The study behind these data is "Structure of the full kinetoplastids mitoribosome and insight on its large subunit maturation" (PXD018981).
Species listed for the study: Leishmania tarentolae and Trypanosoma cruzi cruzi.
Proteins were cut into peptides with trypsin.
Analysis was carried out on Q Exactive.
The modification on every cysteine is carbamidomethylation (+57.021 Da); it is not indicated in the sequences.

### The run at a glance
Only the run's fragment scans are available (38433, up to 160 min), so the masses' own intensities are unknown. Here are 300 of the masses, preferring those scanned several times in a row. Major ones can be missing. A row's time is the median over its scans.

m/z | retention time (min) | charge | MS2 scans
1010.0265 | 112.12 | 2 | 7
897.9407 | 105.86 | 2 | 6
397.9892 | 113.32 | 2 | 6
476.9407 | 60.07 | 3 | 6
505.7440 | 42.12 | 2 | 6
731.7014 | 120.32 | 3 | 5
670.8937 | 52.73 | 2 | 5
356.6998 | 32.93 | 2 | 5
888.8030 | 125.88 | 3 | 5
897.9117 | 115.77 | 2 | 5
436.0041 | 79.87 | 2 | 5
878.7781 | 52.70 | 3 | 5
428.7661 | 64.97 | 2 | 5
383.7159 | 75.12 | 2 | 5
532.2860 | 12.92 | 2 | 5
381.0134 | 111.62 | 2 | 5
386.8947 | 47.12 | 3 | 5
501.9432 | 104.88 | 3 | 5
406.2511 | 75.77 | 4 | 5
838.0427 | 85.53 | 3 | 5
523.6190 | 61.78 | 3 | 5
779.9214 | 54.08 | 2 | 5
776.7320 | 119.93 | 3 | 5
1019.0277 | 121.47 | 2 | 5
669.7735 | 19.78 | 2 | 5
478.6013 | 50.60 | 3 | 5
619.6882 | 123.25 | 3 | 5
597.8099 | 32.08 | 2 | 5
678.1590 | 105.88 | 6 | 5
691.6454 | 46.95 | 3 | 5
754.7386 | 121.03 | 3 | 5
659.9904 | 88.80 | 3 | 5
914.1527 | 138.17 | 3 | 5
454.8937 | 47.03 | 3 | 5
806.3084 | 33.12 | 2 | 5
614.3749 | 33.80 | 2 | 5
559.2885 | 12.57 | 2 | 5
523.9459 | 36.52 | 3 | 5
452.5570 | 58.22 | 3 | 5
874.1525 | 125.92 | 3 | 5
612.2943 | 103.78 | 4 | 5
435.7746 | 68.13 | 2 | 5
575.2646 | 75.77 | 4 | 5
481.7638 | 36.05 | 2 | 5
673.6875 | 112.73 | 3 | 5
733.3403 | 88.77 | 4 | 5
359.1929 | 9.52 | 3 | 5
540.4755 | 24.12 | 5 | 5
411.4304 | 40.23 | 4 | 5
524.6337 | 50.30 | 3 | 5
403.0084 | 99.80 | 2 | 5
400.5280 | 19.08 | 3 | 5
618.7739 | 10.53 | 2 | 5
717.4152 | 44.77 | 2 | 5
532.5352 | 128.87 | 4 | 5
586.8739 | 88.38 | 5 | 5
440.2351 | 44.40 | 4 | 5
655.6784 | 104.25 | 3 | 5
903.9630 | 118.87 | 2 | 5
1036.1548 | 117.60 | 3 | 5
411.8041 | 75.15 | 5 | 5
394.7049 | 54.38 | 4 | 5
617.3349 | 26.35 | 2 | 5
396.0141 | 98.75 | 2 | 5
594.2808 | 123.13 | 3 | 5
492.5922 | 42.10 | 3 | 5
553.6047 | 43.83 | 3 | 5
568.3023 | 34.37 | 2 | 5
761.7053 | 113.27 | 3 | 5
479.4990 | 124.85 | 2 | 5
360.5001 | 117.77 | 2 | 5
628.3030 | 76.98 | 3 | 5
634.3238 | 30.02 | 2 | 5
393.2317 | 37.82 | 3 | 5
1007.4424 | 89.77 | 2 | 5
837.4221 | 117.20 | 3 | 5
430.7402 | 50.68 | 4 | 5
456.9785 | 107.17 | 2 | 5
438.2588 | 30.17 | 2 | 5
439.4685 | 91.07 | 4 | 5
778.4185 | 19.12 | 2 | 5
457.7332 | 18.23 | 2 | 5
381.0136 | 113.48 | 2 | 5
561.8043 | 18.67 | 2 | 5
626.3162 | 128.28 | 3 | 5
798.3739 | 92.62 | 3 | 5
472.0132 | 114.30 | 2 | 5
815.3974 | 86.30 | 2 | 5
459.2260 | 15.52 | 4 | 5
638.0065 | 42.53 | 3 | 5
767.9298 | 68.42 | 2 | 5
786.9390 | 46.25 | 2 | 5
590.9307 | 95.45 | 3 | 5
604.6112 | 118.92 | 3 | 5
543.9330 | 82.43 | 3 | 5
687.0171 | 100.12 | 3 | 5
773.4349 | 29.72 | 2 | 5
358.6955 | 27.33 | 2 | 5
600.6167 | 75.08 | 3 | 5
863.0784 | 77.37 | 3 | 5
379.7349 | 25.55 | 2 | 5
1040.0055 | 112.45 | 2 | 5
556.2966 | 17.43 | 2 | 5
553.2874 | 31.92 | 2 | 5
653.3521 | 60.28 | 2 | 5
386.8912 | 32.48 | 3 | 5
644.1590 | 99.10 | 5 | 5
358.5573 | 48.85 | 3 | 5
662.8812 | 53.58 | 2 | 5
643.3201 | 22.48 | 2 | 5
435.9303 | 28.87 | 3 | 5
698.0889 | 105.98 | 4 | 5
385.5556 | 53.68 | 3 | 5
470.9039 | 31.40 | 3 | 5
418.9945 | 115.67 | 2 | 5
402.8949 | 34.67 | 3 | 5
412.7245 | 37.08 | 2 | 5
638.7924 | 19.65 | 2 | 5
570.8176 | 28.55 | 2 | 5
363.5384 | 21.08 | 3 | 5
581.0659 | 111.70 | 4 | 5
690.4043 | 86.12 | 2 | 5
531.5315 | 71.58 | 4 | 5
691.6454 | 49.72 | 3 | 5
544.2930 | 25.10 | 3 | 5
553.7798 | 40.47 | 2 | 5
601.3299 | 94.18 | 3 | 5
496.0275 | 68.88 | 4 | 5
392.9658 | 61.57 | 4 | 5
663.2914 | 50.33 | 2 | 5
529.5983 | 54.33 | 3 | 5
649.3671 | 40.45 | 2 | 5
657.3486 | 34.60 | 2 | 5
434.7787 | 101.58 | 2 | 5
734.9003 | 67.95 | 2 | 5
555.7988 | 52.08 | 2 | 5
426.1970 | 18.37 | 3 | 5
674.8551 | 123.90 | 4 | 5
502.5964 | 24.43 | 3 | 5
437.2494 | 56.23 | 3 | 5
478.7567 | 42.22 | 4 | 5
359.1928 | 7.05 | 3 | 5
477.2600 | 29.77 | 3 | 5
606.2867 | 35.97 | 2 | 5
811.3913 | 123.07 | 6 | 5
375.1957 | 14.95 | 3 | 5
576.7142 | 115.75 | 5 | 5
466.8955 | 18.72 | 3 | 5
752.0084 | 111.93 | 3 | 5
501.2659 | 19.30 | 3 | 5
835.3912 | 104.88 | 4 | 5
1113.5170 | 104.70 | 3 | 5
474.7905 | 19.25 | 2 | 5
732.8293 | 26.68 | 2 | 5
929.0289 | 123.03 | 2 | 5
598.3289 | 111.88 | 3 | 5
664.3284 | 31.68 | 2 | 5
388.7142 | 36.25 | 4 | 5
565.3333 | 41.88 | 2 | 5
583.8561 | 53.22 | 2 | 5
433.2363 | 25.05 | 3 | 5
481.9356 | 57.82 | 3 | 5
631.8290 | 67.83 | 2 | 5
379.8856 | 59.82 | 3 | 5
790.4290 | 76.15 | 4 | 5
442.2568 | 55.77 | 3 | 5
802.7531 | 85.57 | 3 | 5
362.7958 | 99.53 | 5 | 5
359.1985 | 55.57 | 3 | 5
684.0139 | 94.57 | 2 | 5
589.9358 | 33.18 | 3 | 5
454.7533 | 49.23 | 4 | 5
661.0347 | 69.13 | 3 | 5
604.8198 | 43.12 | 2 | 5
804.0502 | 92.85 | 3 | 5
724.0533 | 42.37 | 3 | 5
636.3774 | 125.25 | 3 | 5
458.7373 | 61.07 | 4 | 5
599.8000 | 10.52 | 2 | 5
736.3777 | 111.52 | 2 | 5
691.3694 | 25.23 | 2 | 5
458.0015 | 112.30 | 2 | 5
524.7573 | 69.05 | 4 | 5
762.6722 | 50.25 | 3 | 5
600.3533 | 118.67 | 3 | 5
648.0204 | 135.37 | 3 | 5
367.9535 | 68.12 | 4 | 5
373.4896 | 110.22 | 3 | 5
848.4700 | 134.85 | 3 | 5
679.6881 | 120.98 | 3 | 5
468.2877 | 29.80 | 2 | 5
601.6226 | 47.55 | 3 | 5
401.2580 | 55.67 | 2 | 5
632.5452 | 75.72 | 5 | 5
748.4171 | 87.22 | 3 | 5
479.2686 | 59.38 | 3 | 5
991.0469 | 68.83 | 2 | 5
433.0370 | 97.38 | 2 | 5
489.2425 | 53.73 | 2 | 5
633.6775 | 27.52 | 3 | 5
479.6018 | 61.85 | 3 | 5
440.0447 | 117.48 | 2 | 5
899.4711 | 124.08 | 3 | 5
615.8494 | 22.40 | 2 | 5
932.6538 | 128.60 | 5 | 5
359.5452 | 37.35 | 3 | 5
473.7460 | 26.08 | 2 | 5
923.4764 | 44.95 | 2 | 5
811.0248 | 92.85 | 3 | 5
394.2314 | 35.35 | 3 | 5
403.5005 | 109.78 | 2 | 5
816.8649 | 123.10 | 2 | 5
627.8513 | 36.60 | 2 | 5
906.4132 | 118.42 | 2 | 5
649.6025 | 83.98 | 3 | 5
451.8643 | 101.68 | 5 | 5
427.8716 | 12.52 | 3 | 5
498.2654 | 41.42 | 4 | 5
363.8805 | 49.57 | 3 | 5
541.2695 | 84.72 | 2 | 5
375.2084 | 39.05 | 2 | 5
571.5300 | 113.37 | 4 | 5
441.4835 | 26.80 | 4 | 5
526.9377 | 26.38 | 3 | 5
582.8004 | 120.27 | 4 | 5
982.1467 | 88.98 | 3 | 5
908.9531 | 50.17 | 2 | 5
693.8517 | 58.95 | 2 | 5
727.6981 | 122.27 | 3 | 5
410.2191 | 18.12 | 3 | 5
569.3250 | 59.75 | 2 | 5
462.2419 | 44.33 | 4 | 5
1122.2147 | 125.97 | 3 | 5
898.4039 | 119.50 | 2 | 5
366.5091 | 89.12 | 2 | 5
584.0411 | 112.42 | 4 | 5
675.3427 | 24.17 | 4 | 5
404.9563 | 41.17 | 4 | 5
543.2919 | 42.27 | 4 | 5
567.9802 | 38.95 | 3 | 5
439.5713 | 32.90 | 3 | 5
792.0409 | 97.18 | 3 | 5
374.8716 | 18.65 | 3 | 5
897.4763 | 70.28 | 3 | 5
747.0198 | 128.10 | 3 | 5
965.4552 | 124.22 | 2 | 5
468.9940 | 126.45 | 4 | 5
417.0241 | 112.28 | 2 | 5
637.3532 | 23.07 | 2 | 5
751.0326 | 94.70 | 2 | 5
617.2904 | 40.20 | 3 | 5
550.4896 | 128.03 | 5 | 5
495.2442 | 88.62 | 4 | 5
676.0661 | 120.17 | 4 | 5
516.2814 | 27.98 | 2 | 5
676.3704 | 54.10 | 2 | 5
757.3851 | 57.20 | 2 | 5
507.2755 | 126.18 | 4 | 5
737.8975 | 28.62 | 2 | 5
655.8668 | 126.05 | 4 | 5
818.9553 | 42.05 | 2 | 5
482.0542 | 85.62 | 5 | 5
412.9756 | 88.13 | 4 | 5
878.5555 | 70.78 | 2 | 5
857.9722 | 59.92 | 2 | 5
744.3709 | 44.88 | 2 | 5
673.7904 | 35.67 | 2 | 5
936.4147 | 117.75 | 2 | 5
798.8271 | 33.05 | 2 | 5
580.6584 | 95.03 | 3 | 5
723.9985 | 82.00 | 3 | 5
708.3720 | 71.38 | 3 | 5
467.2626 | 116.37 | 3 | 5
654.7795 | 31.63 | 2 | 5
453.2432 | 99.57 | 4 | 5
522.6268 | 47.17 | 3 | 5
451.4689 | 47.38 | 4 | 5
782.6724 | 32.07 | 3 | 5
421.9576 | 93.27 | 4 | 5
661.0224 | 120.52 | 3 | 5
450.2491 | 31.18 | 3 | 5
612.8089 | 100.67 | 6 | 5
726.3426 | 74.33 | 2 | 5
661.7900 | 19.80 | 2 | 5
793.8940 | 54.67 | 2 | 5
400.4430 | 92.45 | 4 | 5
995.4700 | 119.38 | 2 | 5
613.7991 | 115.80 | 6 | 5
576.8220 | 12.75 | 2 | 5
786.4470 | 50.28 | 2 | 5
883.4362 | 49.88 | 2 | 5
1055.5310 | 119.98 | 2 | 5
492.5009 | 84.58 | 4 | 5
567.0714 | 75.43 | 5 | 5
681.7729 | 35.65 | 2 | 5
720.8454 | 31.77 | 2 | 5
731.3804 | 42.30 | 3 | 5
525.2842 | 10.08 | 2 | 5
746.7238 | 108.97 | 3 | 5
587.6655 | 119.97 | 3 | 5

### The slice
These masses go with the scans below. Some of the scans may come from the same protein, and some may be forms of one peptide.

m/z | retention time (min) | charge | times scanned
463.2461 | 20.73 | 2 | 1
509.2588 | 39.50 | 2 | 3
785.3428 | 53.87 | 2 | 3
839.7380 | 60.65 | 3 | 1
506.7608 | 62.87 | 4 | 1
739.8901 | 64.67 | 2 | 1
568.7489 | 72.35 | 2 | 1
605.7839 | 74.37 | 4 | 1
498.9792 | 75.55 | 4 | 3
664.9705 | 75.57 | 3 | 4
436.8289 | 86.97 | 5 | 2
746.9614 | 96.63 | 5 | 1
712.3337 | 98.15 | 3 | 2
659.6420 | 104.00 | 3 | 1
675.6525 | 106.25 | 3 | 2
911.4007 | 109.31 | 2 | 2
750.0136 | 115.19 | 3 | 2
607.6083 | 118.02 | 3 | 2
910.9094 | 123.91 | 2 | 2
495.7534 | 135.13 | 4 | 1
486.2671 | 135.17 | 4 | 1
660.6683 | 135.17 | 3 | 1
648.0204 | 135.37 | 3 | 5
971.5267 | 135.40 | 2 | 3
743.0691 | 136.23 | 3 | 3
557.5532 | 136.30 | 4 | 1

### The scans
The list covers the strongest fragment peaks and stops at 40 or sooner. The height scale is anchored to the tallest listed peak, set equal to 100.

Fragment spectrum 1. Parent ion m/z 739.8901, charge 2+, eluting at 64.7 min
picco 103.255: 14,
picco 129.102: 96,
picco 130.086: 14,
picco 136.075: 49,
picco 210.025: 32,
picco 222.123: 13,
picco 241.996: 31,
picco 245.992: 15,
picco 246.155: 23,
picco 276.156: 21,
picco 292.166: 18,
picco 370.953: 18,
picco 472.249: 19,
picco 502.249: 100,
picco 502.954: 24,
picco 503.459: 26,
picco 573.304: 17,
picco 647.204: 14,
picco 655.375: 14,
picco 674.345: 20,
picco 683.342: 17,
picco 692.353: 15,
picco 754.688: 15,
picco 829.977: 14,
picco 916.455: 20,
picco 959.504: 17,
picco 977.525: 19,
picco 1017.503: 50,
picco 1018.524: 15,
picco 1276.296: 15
Candidates:
#1 LGYKTEIATPEEK (99%)
Annotation: 129.102 is y1-H2O; 130.086 is y1-NH3; 136.075 is Imm-Y; 276.156 is y2; 292.166 is int YK; 502.249 is y4; 573.304 is y10 2+; 674.345 is b6-H2O; 683.342 is y12 2+; 692.353 is b6; 916.455 is y8; 959.504 is b9-H2O; 977.525 is b9; 1017.503 is y9

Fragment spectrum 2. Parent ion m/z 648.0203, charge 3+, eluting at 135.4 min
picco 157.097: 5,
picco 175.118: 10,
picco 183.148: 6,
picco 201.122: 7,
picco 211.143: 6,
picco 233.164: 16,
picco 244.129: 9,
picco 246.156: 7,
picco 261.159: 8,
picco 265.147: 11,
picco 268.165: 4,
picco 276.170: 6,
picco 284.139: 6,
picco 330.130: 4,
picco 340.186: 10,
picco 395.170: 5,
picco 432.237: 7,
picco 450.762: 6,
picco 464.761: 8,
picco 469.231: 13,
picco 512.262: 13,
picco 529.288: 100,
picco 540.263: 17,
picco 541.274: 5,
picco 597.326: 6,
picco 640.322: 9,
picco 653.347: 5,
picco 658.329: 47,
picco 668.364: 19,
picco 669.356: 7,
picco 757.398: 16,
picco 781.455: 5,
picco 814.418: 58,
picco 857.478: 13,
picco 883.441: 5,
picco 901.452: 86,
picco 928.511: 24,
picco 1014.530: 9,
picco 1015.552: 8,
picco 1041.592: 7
Candidates:
#1 LFKPLEEALSGVEPWAR (99%)
Annotation: 157.097 is int GV; 175.118 is y1; 183.148 is int PL-CO; 201.122 is int LS; 211.143 is int PL; 233.164 is a2; 244.129 is int SGV; 246.156 is y2; 261.159 is b2; 265.147 is y4 2+; 276.170 is int FK; 284.139 is int PW; 330.130 is int EEA; 340.186 is int PLE; 432.237 is y3; 464.761 is b8 2+; 469.231 is int PLEE; 512.262 is y4-NH3; 529.288 is y4; 540.263 is int PLEEA; 640.322 is y5-H2O; 653.347 is int PLEEAL; 658.329 is y5; 757.398 is y6; 814.418 is y7; 857.478 is b7; 883.441 is y8-H2O; 901.452 is y8; 928.511 is b8; 1014.530 is y9; 1041.592 is b9

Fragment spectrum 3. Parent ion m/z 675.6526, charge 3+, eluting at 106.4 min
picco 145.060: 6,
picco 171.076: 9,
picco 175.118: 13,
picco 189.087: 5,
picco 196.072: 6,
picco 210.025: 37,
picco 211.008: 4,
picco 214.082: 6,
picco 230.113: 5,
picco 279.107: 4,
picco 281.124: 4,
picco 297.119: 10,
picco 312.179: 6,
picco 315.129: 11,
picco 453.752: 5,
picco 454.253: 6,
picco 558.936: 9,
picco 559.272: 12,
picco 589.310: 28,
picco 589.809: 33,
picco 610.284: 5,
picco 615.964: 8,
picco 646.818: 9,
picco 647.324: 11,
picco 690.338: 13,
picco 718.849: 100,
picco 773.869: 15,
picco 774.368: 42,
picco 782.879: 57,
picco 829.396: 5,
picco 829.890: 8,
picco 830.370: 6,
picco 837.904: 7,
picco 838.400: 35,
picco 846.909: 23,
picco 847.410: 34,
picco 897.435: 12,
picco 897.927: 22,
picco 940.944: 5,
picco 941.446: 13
Candidates:
#1 GSSTQQGSDAAEFERIWR (99%)
Annotation: 145.060 is b2; 171.076 is int ST-H2O; 175.118 is y1; 189.087 is int ST; 214.082 is b3-H2O; 230.113 is int TQ; 315.129 is b4-H2O; 453.752 is y6 2+; 589.310 is y9 2+; 589.809 is y9 2+ isotope; 646.818 is y10 2+; 647.324 is y10 2+ isotope; 690.338 is y11 2+; 718.849 is y12 2+; 773.869 is y13-H2O 2+; 774.368 is y13-NH3 2+; 782.879 is y13 2+; 837.904 is y14-H2O 2+; 838.400 is y14-NH3 2+; 846.909 is y14 2+; 847.410 is y14 2+ isotope; 897.435 is y15 2+; 940.944 is y16 2+

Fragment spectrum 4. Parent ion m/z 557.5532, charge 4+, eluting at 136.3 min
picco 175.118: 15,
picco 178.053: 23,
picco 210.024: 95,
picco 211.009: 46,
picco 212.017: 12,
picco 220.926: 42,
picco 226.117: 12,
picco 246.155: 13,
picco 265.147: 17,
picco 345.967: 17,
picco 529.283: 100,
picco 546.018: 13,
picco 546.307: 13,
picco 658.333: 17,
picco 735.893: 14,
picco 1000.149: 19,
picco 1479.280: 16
Relative to scan 2, this peptide measures about 285.14 Da heavier. Shared peaks include scan 2's y1, y2, y4, y4 2+ and y5. Moved by the same mass: that scan's b2 to 546.307 (b4 here).
Candidates:
#1 ERLFKPLEEALSGVEPWAR (90%)
Annotation: 175.118 is y1; 246.155 is y2; 265.147 is y4 2+; 529.283 is y4; 546.307 is b4; 658.333 is y5; 735.893 is b13 2+

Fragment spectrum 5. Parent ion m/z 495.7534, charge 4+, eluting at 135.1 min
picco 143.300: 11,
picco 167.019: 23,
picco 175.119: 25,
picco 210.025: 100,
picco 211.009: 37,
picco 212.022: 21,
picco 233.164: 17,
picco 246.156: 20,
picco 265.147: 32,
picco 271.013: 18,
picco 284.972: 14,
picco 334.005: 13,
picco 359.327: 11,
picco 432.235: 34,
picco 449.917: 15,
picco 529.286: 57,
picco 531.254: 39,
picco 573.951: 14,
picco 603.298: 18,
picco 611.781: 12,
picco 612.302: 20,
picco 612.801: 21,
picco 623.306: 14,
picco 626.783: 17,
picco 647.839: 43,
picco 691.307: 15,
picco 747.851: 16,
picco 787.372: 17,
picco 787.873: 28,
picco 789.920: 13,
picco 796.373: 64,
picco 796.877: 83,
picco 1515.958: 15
Relative to scan 2, the neutral mass is about 37.95 Da heavier. Recurring here: scan 2's y1, y2, y3, y4 and y4 2+.
Candidates:
#1 LFKPLEEALSGVEPWAR + a calcium ion in place of two protons (+37.947 Da) (site open) (90%)
Annotation: 175.119 is y1; 233.164 is a2; 246.156 is y2; 265.147 is y4 2+; 432.235 is y3; 529.286 is y4; 573.951 is y15 3+; 603.298 is b11-H2O 2+; 612.302 is b11 2+; 612.801 is b11 2+ isotope; 626.783 is y11 2+; 691.307 is y12 2+; 747.851 is y13 2+; 787.372 is y14-H2O 2+; 787.873 is y14-H2O 2+ isotope; 796.373 is y14 2+; 796.877 is y14 2+ isotope

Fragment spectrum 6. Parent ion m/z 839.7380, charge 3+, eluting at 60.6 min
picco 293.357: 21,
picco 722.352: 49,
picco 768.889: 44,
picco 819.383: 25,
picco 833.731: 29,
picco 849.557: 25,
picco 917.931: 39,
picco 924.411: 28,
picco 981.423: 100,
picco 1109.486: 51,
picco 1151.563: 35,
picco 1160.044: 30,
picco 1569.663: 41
Candidates:
#1 PTGLTNVHKGSSTQQGSDAAEFER (90%)
Annotation: 722.352 is y6; 768.889 is b15 2+; 833.731 is precursor-H2O 3+; 917.931 is y17 2+; 924.411 is y8; 981.423 is y9; 1109.486 is y10; 1160.044 is y22 2+; 1569.663 is y15

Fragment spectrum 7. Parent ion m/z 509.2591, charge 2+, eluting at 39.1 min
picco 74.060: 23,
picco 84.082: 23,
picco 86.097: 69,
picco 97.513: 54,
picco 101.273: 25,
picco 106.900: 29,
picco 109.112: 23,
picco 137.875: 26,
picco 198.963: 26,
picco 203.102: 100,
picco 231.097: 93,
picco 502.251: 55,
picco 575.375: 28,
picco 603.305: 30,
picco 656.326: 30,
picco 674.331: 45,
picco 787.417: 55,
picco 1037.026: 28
Candidates:
#1 TEIATPEEK (99%)
Annotation: 74.060 is a1; 84.082 is Imm-K-NH3; 86.097 is Imm-L/I; 203.102 is a2; 231.097 is b2; 502.251 is y4; 603.305 is y5; 656.326 is y6-H2O; 674.331 is y6; 787.417 is y7

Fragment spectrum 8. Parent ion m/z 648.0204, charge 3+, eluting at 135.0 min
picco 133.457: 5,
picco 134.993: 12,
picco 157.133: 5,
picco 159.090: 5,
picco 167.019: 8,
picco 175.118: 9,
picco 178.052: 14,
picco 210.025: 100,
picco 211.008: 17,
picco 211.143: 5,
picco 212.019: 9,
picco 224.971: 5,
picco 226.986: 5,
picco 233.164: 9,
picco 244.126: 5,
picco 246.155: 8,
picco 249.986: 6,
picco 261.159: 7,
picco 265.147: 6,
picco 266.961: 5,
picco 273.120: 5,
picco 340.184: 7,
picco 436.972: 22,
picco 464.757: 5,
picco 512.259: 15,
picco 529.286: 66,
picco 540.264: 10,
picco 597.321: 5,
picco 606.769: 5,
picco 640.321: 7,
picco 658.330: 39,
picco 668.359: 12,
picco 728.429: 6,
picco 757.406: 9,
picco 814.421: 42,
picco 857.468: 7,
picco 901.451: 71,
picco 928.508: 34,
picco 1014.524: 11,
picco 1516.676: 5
Same precursor as scan 2 and at about the same time. The peaks in common include scan 2's y2, y4, y4 2+, y5, y6, y7, y8 and y9.
Candidates:
#1 LFKPLEEALSGVEPWAR (99%)
Annotation: 159.090 is Imm-W; 175.118 is y1; 211.143 is int PL; 233.164 is a2; 244.126 is int SGV; 246.155 is y2; 261.159 is b2; 265.147 is y4 2+; 340.184 is int PLE; 464.757 is b8 2+; 512.259 is y4-NH3; 529.286 is y4; 540.264 is int PLEEA; 640.321 is y5-H2O; 658.330 is y5; 728.429 is b6; 757.406 is y6; 814.421 is y7; 857.468 is b7; 901.451 is y8; 928.508 is b8; 1014.524 is y9

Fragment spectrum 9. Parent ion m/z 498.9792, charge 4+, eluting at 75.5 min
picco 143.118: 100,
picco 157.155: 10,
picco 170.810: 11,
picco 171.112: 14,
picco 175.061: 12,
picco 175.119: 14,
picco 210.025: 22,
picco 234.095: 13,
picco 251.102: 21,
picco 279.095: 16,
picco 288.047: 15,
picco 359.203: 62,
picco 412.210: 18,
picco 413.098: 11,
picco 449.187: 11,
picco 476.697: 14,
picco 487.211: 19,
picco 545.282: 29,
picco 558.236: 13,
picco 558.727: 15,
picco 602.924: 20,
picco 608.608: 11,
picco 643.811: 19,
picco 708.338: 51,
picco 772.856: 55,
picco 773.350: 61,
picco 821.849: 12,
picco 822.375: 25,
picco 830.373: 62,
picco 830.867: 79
Candidates:
#1 AVYDEEGRGGHNYWPSR (99%)
Annotation: 143.118 is a2; 171.112 is b2; 175.119 is y1; 251.102 is int YD-CO; 279.095 is int YD; 359.203 is y3; 545.282 is y4; 643.811 is y11 2+; 708.338 is y5; 772.856 is y13 2+; 821.849 is y14-NH3 2+; 822.375 is y6; 830.373 is y14 2+; 830.867 is y14 2+ isotope

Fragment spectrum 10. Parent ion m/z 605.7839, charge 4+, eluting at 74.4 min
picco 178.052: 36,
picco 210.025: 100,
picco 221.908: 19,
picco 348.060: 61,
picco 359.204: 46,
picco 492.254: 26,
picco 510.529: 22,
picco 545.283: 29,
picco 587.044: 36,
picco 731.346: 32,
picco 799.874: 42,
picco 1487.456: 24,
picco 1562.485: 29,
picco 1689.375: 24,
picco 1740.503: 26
Candidates:
#1 AAERAVYDEEGRGGHNYWPSR (60%)
#2 other (40%)
Annotation: 359.204 is y3; 545.283 is y4; 731.346 is b14 2+; 799.874 is b15 2+

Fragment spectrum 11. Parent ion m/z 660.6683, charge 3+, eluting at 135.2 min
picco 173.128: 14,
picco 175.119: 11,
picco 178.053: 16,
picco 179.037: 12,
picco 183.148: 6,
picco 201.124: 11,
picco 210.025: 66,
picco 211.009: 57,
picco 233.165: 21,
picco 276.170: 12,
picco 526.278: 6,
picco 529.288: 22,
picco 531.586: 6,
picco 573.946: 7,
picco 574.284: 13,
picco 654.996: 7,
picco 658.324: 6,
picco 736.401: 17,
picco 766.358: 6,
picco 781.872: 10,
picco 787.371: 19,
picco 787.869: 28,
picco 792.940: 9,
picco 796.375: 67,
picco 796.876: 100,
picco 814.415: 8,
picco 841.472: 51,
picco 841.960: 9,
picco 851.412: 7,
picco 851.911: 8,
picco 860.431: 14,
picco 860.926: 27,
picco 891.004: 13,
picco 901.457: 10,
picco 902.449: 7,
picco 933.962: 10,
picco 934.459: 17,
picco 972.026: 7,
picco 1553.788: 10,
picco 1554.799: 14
The same neutral mass as scan 5, at another charge and at about the same time. A modification may sit on another residue here, which would move the fragments between the two sites. Shared peaks include scan 5's y1, y4 and y14 2+.
Candidates:
#1 LFKPLEEALSGVEPWAR with a calcium ion in place of two protons (+37.947 Da); the site is not settled (90%)
Annotation: 175.119 is y1; 233.165 is a2; 529.288 is y4; 654.996 is precursor-NH3 3+; 658.324 is y5; 766.358 is b14-NH3 2+; 787.371 is y14-H2O 2+; 787.869 is y14-NH3 2+; 796.375 is y14 2+; 796.876 is y14 2+ isotope; 814.415 is y7; 851.412 is y15-H2O 2+; 851.911 is y15-NH3 2+; 860.431 is y15 2+; 860.926 is y15 2+ isotope; 901.457 is y8; 933.962 is y16 2+; 934.459 is y16 2+ isotope

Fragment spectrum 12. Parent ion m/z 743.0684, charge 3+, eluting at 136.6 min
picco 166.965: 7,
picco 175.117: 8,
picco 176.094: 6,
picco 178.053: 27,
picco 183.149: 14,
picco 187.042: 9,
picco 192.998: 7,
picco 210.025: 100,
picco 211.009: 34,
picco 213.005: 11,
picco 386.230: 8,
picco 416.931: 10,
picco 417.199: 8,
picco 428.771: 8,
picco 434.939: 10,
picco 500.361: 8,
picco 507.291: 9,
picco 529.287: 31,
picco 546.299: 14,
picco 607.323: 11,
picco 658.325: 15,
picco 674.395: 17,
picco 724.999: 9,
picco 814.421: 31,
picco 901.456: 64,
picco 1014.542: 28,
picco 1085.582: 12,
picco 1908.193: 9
The same neutral mass as scan 4, in a different charge state and at about the same time. Shared peaks include that scan's b4, y1, y4 and y5.
Candidates:
#1 ERLFKPLEEALSGVEPWAR (99%)
Annotation: 175.117 is y1; 386.230 is b6 2+; 507.291 is b8 2+; 529.287 is y4; 546.299 is b4; 607.323 is b10 2+; 658.325 is y5; 674.395 is b5; 814.421 is y7; 901.456 is y8; 1014.542 is y9; 1085.582 is y10

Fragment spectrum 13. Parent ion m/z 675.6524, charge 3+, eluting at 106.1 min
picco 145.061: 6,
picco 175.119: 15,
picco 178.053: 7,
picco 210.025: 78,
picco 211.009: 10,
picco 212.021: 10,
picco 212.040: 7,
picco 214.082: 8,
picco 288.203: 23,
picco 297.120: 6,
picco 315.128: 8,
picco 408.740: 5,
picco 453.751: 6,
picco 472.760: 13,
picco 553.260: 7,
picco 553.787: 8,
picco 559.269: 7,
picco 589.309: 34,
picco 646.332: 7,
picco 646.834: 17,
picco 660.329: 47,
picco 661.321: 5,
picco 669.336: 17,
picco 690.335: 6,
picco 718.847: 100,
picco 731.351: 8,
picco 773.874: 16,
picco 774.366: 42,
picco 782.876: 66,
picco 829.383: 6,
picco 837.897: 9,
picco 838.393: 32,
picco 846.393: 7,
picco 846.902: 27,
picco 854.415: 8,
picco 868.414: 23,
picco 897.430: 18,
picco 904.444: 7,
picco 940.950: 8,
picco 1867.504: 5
Same precursor as scan 3 and at about the same time. The peaks in common include scan 3's y6 2+, y9 2+, y11 2+, y12 2+, y13 2+, y14 2+, y15 2+ and y16 2+.
Candidates:
#1 GSSTQQGSDAAEFERIWR (99%)
Annotation: 145.061 is b2; 175.119 is y1; 214.082 is b3-H2O; 315.128 is b4-H2O; 453.751 is y6 2+; 553.787 is y8 2+; 589.309 is y9 2+; 690.335 is y11 2+; 718.847 is y12 2+; 773.874 is y13-H2O 2+; 774.366 is y13-NH3 2+; 782.876 is y13 2+; 837.897 is y14-H2O 2+; 838.393 is y14-NH3 2+; 846.902 is y14 2+; 897.430 is y15 2+; 940.950 is y16 2+

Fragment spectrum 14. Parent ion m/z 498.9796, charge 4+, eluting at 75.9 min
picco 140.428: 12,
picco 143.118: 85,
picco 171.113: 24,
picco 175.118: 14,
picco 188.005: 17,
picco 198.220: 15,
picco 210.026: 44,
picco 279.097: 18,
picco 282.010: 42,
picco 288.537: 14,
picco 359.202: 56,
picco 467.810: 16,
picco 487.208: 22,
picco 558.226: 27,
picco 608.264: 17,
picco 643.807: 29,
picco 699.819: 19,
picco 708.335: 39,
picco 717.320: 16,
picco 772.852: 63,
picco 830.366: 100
Same precursor as scan 9 and at about the same time. Shared peaks include that scan's b2, y1, y3, y5, y11 2+, y13 2+ and y14 2+.
Candidates:
#1 AVYDEEGRGGHNYWPSR (90%)
Annotation: 143.118 is a2; 171.113 is b2; 175.118 is y1; 279.097 is int YD; 359.202 is y3; 608.264 is y15 3+; 643.807 is y11 2+; 699.819 is y12-NH3 2+; 708.335 is y5; 772.852 is y13 2+; 830.366 is y14 2+

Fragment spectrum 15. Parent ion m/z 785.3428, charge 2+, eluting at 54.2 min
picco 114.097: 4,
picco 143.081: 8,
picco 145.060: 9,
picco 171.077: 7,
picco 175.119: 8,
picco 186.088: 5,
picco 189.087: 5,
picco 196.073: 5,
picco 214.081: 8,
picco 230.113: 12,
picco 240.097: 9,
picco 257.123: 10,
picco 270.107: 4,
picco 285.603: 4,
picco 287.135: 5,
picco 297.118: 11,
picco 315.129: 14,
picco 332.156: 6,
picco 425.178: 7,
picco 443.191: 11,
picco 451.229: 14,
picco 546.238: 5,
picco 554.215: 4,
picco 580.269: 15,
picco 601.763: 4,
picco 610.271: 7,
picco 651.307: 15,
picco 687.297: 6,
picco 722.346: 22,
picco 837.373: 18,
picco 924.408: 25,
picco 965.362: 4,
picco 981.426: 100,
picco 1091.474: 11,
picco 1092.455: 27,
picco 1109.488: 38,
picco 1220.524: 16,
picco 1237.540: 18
Relative to scan 6, the neutral mass is about 947.52 Da lighter. Recurring here: that scan's y6, y8, y9 and y10.
Candidates:
#1 GSSTQQGSDAAEFER (99%)
Annotation: 143.081 is int AA; 145.060 is b2; 171.077 is int ST-H2O; 175.119 is y1; 186.088 is int QG; 189.087 is int ST; 214.081 is b3-H2O; 230.113 is int TQ; 257.123 is int QQ; 287.135 is y2-NH3; 315.129 is b4-H2O; 443.191 is b5-H2O; 451.229 is y3; 546.238 is y10-H2O 2+; 580.269 is y4; 610.271 is y11-H2O 2+; 651.307 is y5; 722.346 is y6; 837.373 is y7; 924.408 is y8; 981.426 is y9; 1091.474 is y10-H2O; 1092.455 is y10-NH3; 1109.488 is y10; 1220.524 is y11-NH3; 1237.540 is y11

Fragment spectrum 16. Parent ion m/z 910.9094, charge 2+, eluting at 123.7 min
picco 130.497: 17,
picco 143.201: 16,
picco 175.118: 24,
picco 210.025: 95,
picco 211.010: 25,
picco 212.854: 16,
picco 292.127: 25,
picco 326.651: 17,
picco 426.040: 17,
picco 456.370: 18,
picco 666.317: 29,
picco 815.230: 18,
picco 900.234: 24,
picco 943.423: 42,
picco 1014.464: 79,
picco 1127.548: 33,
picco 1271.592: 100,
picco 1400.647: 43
Candidates:
#1 DGFTEGSLANYEAQYR (90%)
Annotation: 175.118 is y1; 292.127 is a3; 666.317 is y5; 943.423 is y7; 1014.464 is y8; 1127.548 is y9; 1271.592 is y11; 1400.647 is y12

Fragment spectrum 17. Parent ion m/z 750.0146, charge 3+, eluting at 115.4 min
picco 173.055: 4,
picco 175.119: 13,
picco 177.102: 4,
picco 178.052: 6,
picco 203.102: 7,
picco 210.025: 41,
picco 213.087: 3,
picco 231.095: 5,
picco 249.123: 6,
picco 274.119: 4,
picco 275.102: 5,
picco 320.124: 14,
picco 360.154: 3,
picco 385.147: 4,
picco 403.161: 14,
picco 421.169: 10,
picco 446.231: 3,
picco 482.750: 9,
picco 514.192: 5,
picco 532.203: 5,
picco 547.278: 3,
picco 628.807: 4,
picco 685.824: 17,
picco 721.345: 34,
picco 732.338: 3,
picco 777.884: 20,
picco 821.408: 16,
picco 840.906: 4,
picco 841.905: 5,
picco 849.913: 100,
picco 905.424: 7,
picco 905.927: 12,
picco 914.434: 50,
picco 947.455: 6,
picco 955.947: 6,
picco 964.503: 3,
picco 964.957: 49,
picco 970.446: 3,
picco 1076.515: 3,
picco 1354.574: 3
Candidates:
#1 DGFTEGSLANYEAQYRAAER (99%)
Annotation: 173.055 is b2; 175.119 is y1; 203.102 is int TE-CO; 213.087 is int TE-H2O; 231.095 is int TE; 249.123 is int FT; 320.124 is b3; 403.161 is b4-H2O; 421.169 is b4; 446.231 is y4; 482.750 is y8 2+; 532.203 is b5-H2O; 547.278 is y9 2+; 628.807 is y10 2+; 685.824 is y11 2+; 721.345 is y12 2+; 777.884 is y13 2+; 821.408 is y14 2+; 840.906 is y15-H2O 2+; 849.913 is y15 2+; 905.424 is y16-H2O 2+; 905.927 is y16-NH3 2+; 914.434 is y16 2+; 947.455 is y8-NH3; 955.947 is y17-H2O 2+; 964.503 is y8; 964.957 is y17 2+; 1076.515 is y9-NH3

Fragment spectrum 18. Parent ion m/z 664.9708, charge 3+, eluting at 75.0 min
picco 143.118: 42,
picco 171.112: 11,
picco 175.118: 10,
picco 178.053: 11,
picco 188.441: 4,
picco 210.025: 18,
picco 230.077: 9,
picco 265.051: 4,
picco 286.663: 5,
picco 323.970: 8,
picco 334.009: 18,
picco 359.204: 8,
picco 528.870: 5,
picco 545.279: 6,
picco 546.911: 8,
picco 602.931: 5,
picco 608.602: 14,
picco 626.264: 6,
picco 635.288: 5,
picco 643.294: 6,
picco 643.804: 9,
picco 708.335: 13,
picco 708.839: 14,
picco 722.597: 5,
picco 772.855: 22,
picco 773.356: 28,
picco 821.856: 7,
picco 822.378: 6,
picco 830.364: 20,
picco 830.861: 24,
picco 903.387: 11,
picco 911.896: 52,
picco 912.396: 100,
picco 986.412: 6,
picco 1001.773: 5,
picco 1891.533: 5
The same neutral mass as scan 14, at another charge. The peaks in common include scan 14's b2, y1, y3, y5, y11 2+, y13 2+ and y14 2+.
Candidates:
#1 AVYDEEGRGGHNYWPSR (99%)
Annotation: 143.118 is a2; 171.112 is b2; 175.118 is y1; 359.204 is y3; 545.279 is y4; 635.288 is y11-NH3 2+; 643.294 is b12 2+; 643.804 is y11 2+; 708.335 is y5; 772.855 is y13 2+; 773.356 is y13 2+ isotope; 821.856 is y14-NH3 2+; 822.378 is y6; 830.364 is y14 2+; 830.861 is y14 2+ isotope; 903.387 is b8-NH3; 911.896 is y15 2+; 912.396 is y15 2+ isotope

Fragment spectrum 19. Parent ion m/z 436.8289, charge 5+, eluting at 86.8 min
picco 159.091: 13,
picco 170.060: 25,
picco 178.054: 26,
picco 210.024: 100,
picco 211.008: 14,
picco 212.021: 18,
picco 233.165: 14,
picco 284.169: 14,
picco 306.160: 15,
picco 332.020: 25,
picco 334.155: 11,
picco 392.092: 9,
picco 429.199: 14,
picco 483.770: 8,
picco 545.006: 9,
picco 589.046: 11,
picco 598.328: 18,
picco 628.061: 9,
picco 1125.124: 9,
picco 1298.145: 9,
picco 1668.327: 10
Candidates:
#1 WFIQPGHHPNPTGLTNVHK (60%)
#2 other (40%)
Annotation: 159.091 is Imm-W; 284.169 is y2; 306.160 is a2; 334.155 is b2; 429.199 is int PGHH; 483.770 is y9 2+; 598.328 is y5

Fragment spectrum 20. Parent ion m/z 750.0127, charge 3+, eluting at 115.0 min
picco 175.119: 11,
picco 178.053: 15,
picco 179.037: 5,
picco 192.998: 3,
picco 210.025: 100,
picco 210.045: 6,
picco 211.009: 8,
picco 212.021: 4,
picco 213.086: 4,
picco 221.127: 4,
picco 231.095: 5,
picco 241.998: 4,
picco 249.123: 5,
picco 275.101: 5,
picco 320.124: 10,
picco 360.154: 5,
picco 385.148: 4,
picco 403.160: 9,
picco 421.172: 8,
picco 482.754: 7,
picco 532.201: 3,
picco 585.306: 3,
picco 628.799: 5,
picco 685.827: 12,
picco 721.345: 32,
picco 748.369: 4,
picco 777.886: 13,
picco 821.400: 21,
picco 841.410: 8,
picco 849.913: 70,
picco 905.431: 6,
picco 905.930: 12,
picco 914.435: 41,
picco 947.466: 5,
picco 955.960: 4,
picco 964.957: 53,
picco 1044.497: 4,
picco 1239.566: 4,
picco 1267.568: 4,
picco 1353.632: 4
Same precursor as scan 17 and at about the same time. The peaks in common include scan 17's y10 2+, y11 2+, y12 2+, y13 2+, y14 2+, y15 2+, y16 2+ and y17 2+.
Candidates:
#1 DGFTEGSLANYEAQYRAAER (99%)
Annotation: 175.119 is y1; 213.086 is int TE-H2O; 221.127 is int FT-CO; 231.095 is int TE; 249.123 is int FT; 320.124 is b3; 403.160 is b4-H2O; 421.172 is b4; 482.754 is y8 2+; 532.201 is b5-H2O; 585.306 is y5-NH3; 628.799 is y10 2+; 685.827 is y11 2+; 721.345 is y12 2+; 748.369 is y6-NH3; 777.886 is y13 2+; 821.400 is y14 2+; 849.913 is y15 2+; 905.431 is y16-H2O 2+; 905.930 is y16-H2O 2+ isotope; 914.435 is y16 2+; 947.466 is y8-NH3; 955.960 is y17-H2O 2+; 964.957 is y17 2+; 1239.566 is y10-NH3

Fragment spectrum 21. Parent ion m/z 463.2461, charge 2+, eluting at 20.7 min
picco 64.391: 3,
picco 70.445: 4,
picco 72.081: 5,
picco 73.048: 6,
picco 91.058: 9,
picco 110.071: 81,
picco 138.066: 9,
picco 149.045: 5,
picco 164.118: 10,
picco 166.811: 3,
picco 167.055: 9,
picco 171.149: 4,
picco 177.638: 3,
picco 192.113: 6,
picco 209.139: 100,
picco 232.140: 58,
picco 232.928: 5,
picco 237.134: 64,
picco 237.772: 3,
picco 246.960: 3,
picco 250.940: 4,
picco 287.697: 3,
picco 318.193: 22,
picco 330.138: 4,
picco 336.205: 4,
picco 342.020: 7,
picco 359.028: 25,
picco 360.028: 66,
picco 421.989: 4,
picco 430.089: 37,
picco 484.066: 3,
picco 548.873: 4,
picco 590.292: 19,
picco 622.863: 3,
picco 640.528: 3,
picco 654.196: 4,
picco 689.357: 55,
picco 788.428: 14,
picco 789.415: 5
Candidates:
#1 HVVSGVDGR (99%)
Annotation: 72.081 is Imm-V; 110.071 is Imm-H; 209.139 is a2; 232.140 is y2; 237.134 is b2; 318.193 is b3-H2O; 330.138 is y3-NH3; 336.205 is b3; 590.292 is y6; 689.357 is y7; 788.428 is y8

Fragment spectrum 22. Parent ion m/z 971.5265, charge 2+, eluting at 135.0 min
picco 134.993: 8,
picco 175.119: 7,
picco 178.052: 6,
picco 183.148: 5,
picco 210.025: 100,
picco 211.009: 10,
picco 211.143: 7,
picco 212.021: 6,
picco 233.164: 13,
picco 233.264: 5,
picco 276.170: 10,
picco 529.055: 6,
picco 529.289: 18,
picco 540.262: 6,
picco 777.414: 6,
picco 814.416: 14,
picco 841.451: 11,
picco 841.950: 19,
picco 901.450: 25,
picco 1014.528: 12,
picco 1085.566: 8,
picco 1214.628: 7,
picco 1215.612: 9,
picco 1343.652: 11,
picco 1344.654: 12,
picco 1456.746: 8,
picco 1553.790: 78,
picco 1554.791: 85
Same neutral mass as scan 2, at another charge and at about the same time. Shared peaks include that scan's y1, y4, y7, y8 and y9.
Candidates:
#1 LFKPLEEALSGVEPWAR (99%)
Annotation: 175.119 is y1; 183.148 is int PL-CO; 211.143 is int PL; 233.164 is a2; 276.170 is int FK; 529.289 is y4; 540.262 is int PLEEA; 777.414 is y14 2+; 814.416 is y7; 841.451 is y15 2+; 841.950 is y15 2+ isotope; 901.450 is y8; 1014.528 is y9; 1085.566 is y10; 1214.628 is y11; 1343.652 is y12; 1344.654 is y12 isotope; 1456.746 is y13; 1553.790 is y14; 1554.791 is y14 isotope

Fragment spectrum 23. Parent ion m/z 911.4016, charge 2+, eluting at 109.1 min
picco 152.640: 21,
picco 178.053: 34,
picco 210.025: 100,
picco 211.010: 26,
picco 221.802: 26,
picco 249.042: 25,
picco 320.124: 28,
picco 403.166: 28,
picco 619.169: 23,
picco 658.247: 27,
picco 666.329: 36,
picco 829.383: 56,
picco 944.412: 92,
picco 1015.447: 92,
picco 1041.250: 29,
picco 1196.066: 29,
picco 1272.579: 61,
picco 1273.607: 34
Relative to scan 16, the neutral mass is about 0.98 Da heavier. Shifted by that mass: scan 16's y7 to 944.412, y8 to 1015.447, y11 to 1272.579.
Candidates:
#1 DGFTEGSLAN[Deamidated]YEAQYR (90%)
Annotation: 320.124 is b3; 829.383 is y6; 944.412 is y7; 1015.447 is y8; 1272.579 is y11

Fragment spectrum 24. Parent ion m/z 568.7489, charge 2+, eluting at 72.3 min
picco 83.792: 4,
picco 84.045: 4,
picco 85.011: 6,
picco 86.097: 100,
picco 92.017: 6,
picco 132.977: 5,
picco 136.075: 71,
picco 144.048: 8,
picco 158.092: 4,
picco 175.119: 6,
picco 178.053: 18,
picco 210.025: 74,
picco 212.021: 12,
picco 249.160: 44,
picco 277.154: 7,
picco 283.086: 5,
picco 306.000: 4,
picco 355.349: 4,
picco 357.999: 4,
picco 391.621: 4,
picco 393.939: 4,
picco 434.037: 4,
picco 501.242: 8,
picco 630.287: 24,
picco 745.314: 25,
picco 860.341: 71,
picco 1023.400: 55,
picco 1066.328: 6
Candidates:
#1 IYDDEYYR (99%)
Annotation: 84.045 is Imm-E-H2O; 86.097 is Imm-L/I; 136.075 is Imm-Y; 158.092 is y1-NH3; 175.119 is y1; 249.160 is a2; 277.154 is b2; 501.242 is y3; 630.287 is y4; 745.314 is y5; 860.341 is y6; 1023.400 is y7

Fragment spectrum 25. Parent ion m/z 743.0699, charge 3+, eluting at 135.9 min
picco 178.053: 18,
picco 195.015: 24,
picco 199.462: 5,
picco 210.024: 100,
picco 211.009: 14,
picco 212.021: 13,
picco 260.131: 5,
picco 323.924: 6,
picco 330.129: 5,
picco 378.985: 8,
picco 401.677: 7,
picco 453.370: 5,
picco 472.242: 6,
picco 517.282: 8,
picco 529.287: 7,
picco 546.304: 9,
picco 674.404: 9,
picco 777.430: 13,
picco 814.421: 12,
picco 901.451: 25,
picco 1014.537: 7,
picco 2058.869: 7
Same precursor as scan 12. The peaks in common include that scan's b4, b5, y4, y7, y8 and y9.
Candidates:
#1 ERLFKPLEEALSGVEPWAR (90%)
Annotation: 330.129 is int EEA; 529.287 is y4; 546.304 is b4; 674.404 is b5; 814.421 is y7; 901.451 is y8; 1014.537 is y9

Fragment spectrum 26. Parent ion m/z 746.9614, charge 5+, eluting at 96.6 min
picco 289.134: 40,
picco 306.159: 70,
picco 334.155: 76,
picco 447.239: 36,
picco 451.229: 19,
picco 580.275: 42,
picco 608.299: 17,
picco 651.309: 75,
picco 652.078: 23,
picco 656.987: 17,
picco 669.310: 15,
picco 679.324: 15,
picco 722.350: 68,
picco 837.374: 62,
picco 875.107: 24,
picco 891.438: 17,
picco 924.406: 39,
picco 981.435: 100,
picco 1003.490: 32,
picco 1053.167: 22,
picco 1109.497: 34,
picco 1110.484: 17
Relative to scan 6, this peptide measures about 1213.58 Da heavier. Shared peaks include scan 6's y6, y8, y9 and y10.
Candidates:
#1 WFIQPGHHPNPTGLTNVHKGSSTQQGSDAAEFER (90%)
Annotation: 306.159 is a2; 334.155 is b2; 447.239 is b3; 451.229 is y3; 580.275 is y4; 651.309 is y5; 722.350 is y6; 837.374 is y7; 924.406 is y8; 981.435 is y9; 1003.490 is b8; 1109.497 is y10

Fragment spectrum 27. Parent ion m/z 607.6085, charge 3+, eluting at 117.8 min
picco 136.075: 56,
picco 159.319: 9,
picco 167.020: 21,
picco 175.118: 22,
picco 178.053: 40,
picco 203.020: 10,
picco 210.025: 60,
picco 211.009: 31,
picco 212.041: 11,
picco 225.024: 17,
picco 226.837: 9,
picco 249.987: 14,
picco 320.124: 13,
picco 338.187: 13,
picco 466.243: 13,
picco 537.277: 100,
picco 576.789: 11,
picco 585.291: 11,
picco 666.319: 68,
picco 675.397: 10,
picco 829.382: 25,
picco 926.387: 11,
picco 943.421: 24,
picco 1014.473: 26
The same neutral mass as scan 16, in a different charge state, but 6 min earlier. The peaks in common include scan 16's y1, y5, y7 and y8.
Candidates:
#1 DGFTEGSLANYEAQYR (99%)
Annotation: 136.075 is Imm-Y; 175.118 is y1; 320.124 is b3; 338.187 is y2; 466.243 is y3; 537.277 is y4; 666.319 is y5; 829.382 is y6; 926.387 is y7-NH3; 943.421 is y7; 1014.473 is y8

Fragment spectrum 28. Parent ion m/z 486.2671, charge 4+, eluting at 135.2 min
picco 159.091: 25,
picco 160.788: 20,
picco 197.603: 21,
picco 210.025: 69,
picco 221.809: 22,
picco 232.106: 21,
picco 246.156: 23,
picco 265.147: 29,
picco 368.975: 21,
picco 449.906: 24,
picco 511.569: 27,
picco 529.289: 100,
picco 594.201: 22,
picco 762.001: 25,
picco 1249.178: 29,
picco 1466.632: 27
The same neutral mass as scan 8, at another charge and at about the same time. The peaks in common include that scan's y2, y4 and y4 2+.
Candidates:
#1 LFKPLEEALSGVEPWAR (60%)
#2 other (40%)
Annotation: 159.091 is Imm-W; 246.156 is y2; 265.147 is y4 2+; 529.289 is y4

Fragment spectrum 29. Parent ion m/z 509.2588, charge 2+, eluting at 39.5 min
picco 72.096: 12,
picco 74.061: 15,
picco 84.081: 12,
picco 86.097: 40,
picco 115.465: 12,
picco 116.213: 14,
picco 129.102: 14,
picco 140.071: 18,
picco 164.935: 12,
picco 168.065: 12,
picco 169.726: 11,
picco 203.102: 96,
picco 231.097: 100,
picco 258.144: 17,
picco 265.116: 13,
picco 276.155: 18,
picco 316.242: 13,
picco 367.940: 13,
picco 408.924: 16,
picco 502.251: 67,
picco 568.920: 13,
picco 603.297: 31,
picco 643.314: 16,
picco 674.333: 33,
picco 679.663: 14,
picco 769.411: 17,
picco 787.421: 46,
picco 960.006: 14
Same precursor as scan 7 and at about the same time. Recurring here: that scan's b2, y4, y5, y6 and y7.
Candidates:
#1 TEIATPEEK (99%)
Annotation: 74.061 is a1; 84.081 is Imm-K-NH3; 86.097 is Imm-L/I; 129.102 is y1-H2O; 203.102 is a2; 231.097 is b2; 258.144 is y2-H2O; 276.155 is y2; 502.251 is y4; 603.297 is y5; 674.333 is y6; 769.411 is y7-H2O; 787.421 is y7

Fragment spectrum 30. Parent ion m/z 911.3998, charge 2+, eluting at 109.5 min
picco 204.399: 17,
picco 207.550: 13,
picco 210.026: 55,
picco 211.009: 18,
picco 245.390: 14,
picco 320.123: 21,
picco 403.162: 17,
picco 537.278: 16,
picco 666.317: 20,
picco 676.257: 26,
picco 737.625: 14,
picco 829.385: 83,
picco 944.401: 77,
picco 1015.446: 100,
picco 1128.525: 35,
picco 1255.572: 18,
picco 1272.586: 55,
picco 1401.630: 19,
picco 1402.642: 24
Same precursor as scan 23 and at about the same time. The peaks in common include that scan's b3, y6, y7, y8 and y11.
Candidates:
#1 DGFTEGSLAN[Deamidated]YEAQYR (99%)
Annotation: 320.123 is b3; 403.162 is b4-H2O; 537.278 is y4; 666.317 is y5; 676.257 is b7-H2O; 829.385 is y6; 944.401 is y7; 1015.446 is y8; 1128.525 is y9; 1255.572 is y11-NH3; 1272.586 is y11; 1401.630 is y12; 1402.642 is y12 isotope

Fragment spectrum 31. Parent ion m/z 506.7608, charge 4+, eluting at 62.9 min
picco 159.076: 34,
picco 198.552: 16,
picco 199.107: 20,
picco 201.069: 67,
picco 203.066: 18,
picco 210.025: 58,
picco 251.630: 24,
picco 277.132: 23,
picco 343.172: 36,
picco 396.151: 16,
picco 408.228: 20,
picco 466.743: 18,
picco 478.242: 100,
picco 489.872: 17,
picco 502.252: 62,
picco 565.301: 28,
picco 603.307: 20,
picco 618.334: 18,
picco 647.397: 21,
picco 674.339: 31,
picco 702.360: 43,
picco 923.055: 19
Against scan 7, the neutral mass is about 1006.51 Da heavier. Shared peaks include scan 7's y4, y5 and y6.
Candidates:
#1 SASDGKLGYKTEIATPEEK (60%)
#2 other (40%)
Annotation: 159.076 is b2; 251.630 is y4 2+; 502.252 is y4; 603.307 is y5; 674.339 is y6; 702.360 is b14-H2O 2+

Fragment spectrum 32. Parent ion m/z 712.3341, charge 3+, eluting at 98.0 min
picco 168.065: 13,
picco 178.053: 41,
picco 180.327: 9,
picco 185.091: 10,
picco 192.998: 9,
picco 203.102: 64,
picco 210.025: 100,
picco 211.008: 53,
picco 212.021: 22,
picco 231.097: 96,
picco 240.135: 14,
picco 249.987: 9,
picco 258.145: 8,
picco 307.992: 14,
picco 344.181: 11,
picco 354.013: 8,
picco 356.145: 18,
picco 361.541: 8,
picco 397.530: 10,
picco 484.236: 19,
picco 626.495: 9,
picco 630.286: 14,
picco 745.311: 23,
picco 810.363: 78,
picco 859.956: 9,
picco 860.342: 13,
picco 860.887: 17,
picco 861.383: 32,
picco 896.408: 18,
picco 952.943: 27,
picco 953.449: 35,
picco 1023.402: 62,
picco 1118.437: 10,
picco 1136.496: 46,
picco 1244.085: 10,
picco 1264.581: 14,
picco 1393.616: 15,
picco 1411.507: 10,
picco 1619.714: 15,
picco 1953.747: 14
Against scan 24, the neutral mass is about 998.50 Da heavier. Shared peaks include that scan's y4, y5, y6 and y7.
Candidates:
#1 TEIATPEEKIYDDEYYR (99%)
Annotation: 203.102 is a2; 231.097 is b2; 240.135 is int EK-H2O; 258.145 is int EK; 344.181 is b3; 356.145 is int PEE; 484.236 is int PEEK; 630.286 is y4; 745.311 is y5; 810.363 is y12 2+; 860.342 is y6; 860.887 is y13 2+; 861.383 is y13 2+ isotope; 896.408 is y14 2+; 952.943 is y15 2+; 953.449 is y15 2+ isotope; 1023.402 is y7; 1136.496 is y8; 1264.581 is y9; 1393.616 is y10; 1619.714 is y12

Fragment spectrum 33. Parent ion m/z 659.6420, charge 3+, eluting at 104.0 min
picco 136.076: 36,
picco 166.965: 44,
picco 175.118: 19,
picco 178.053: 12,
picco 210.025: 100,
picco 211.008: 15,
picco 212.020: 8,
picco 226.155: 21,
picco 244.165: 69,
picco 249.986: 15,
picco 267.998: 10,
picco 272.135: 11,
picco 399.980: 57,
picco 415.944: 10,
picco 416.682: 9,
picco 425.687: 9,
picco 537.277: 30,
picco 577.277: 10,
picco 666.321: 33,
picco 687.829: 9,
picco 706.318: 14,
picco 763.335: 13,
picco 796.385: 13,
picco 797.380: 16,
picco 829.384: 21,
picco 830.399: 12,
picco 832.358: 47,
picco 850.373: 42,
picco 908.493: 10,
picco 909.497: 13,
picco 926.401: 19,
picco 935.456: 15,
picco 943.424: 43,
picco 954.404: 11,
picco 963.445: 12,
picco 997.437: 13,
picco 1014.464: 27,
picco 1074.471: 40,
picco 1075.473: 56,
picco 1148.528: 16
Against scan 16, the neutral mass is about 156.10 Da heavier. Recurring here: scan 16's y1, y5, y7 and y8.
Candidates:
#1 RDGFTEGSLANYEAQYR (99%)
Annotation: 136.076 is Imm-Y; 175.118 is y1; 272.135 is b2; 416.682 is b8-H2O 2+; 425.687 is b8 2+; 537.277 is y4; 577.277 is b5; 666.321 is y5; 706.318 is b6; 763.335 is b7; 829.384 is y6; 832.358 is b8-H2O; 850.373 is b8; 926.401 is y7-NH3; 935.456 is a9; 943.424 is y7; 963.445 is b9; 997.437 is y8-NH3; 1014.464 is y8; 1148.528 is b11

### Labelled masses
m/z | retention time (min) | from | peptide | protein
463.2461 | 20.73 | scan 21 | HVVSGVDGR | Enoyl-CoA hydratase/isomerase domain-containing protein (A0A2V2WJM7)
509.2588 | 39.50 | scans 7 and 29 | TEIATPEEK | Enoyl-CoA hydratase/isomerase domain-containing protein (A0A2V2WJM7)
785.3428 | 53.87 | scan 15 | GSSTQQGSDAAEFER | Enoyl-CoA hydratase/isomerase domain-containing protein (A0A2V2WJM7)
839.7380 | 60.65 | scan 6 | PTGLTNVHKGSSTQQGSDAAEFER | Enoyl-CoA hydratase/isomerase domain-containing protein (A0A2V2WJM7)
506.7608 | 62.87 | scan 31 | SASDGKLGYKTEIATPEEK (uncertain) | Enoyl-CoA hydratase/isomerase domain-containing protein (A0A2V2WJM7), if the peptide is right
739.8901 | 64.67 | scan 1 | LGYKTEIATPEEK | Enoyl-CoA hydratase/isomerase domain-containing protein (A0A2V2WJM7)
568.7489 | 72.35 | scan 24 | IYDDEYYR | Enoyl-CoA hydratase/isomerase domain-containing protein (A0A2V2WJM7)
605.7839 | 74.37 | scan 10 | AAERAVYDEEGRGGHNYWPSR (uncertain) | Enoyl-CoA hydratase/isomerase domain-containing protein (A0A2V2WJM7), if the peptide is right
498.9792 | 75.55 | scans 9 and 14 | AVYDEEGRGGHNYWPSR | Enoyl-CoA hydratase/isomerase domain-containing protein (A0A2V2WJM7)
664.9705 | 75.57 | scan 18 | AVYDEEGRGGHNYWPSR | Enoyl-CoA hydratase/isomerase domain-containing protein (A0A2V2WJM7)
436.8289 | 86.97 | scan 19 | WFIQPGHHPNPTGLTNVHK (uncertain) | Enoyl-CoA hydratase/isomerase domain-containing protein (A0A2V2WJM7), if the peptide is right
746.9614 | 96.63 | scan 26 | WFIQPGHHPNPTGLTNVHKGSSTQQGSDAAEFER | Enoyl-CoA hydratase/isomerase domain-containing protein (A0A2V2WJM7)
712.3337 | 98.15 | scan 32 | TEIATPEEKIYDDEYYR | Enoyl-CoA hydratase/isomerase domain-containing protein (A0A2V2WJM7)
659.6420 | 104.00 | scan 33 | RDGFTEGSLANYEAQYR | Enoyl-CoA hydratase/isomerase domain-containing protein (A0A2V2WJM7)
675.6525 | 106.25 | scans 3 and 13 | GSSTQQGSDAAEFERIWR | Enoyl-CoA hydratase/isomerase domain-containing protein (A0A2V2WJM7)
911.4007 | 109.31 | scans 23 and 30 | DGFTEGSLAN[Deamidated]YEAQYR | Enoyl-CoA hydratase/isomerase domain-containing protein (A0A2V2WJM7)
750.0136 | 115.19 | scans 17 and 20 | DGFTEGSLANYEAQYRAAER | Enoyl-CoA hydratase/isomerase domain-containing protein (A0A2V2WJM7)
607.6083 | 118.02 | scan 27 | DGFTEGSLANYEAQYR | Enoyl-CoA hydratase/isomerase domain-containing protein (A0A2V2WJM7)
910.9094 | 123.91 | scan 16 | DGFTEGSLANYEAQYR | Enoyl-CoA hydratase/isomerase domain-containing protein (A0A2V2WJM7)
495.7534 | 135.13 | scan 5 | LFKPLEEALSGVEPWAR + a calcium ion in place of two protons (+37.947 Da) (site open) | Enoyl-CoA hydratase/isomerase domain-containing protein (A0A2V2WJM7)
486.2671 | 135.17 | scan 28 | LFKPLEEALSGVEPWAR (uncertain) | Enoyl-CoA hydratase/isomerase domain-containing protein (A0A2V2WJM7), if the peptide is right
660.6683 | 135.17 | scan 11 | LFKPLEEALSGVEPWAR and a calcium ion in place of two protons (+37.947 Da), position not fixed by the fragments | Enoyl-CoA hydratase/isomerase domain-containing protein (A0A2V2WJM7)
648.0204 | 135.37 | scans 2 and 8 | LFKPLEEALSGVEPWAR | Enoyl-CoA hydratase/isomerase domain-containing protein (A0A2V2WJM7)
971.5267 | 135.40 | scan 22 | LFKPLEEALSGVEPWAR | Enoyl-CoA hydratase/isomerase domain-containing protein (A0A2V2WJM7)
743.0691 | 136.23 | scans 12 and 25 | ERLFKPLEEALSGVEPWAR | Enoyl-CoA hydratase/isomerase domain-containing protein (A0A2V2WJM7)
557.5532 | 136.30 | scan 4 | ERLFKPLEEALSGVEPWAR | Enoyl-CoA hydratase/isomerase domain-containing protein (A0A2V2WJM7)

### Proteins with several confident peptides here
- Scans 1, 2, 3, 4, 5, 6, 7, 8, 9, 11, 12, 13, 14, 15, 16, 17, 18, 20, 21, 22, 23, 24, 25, 26, 27, 29, 30, 32 and 33: 15 peptides of Enoyl-CoA hydratase/isomerase domain-containing protein (C3747_85g224, A0A2V2WJM7, Trypanosoma cruzi). These scans cover residues 995-1032, 1050-1068 and 1079-1145 of its 1181 residues. Scans 10, 19, 28 and 31 may belong here too.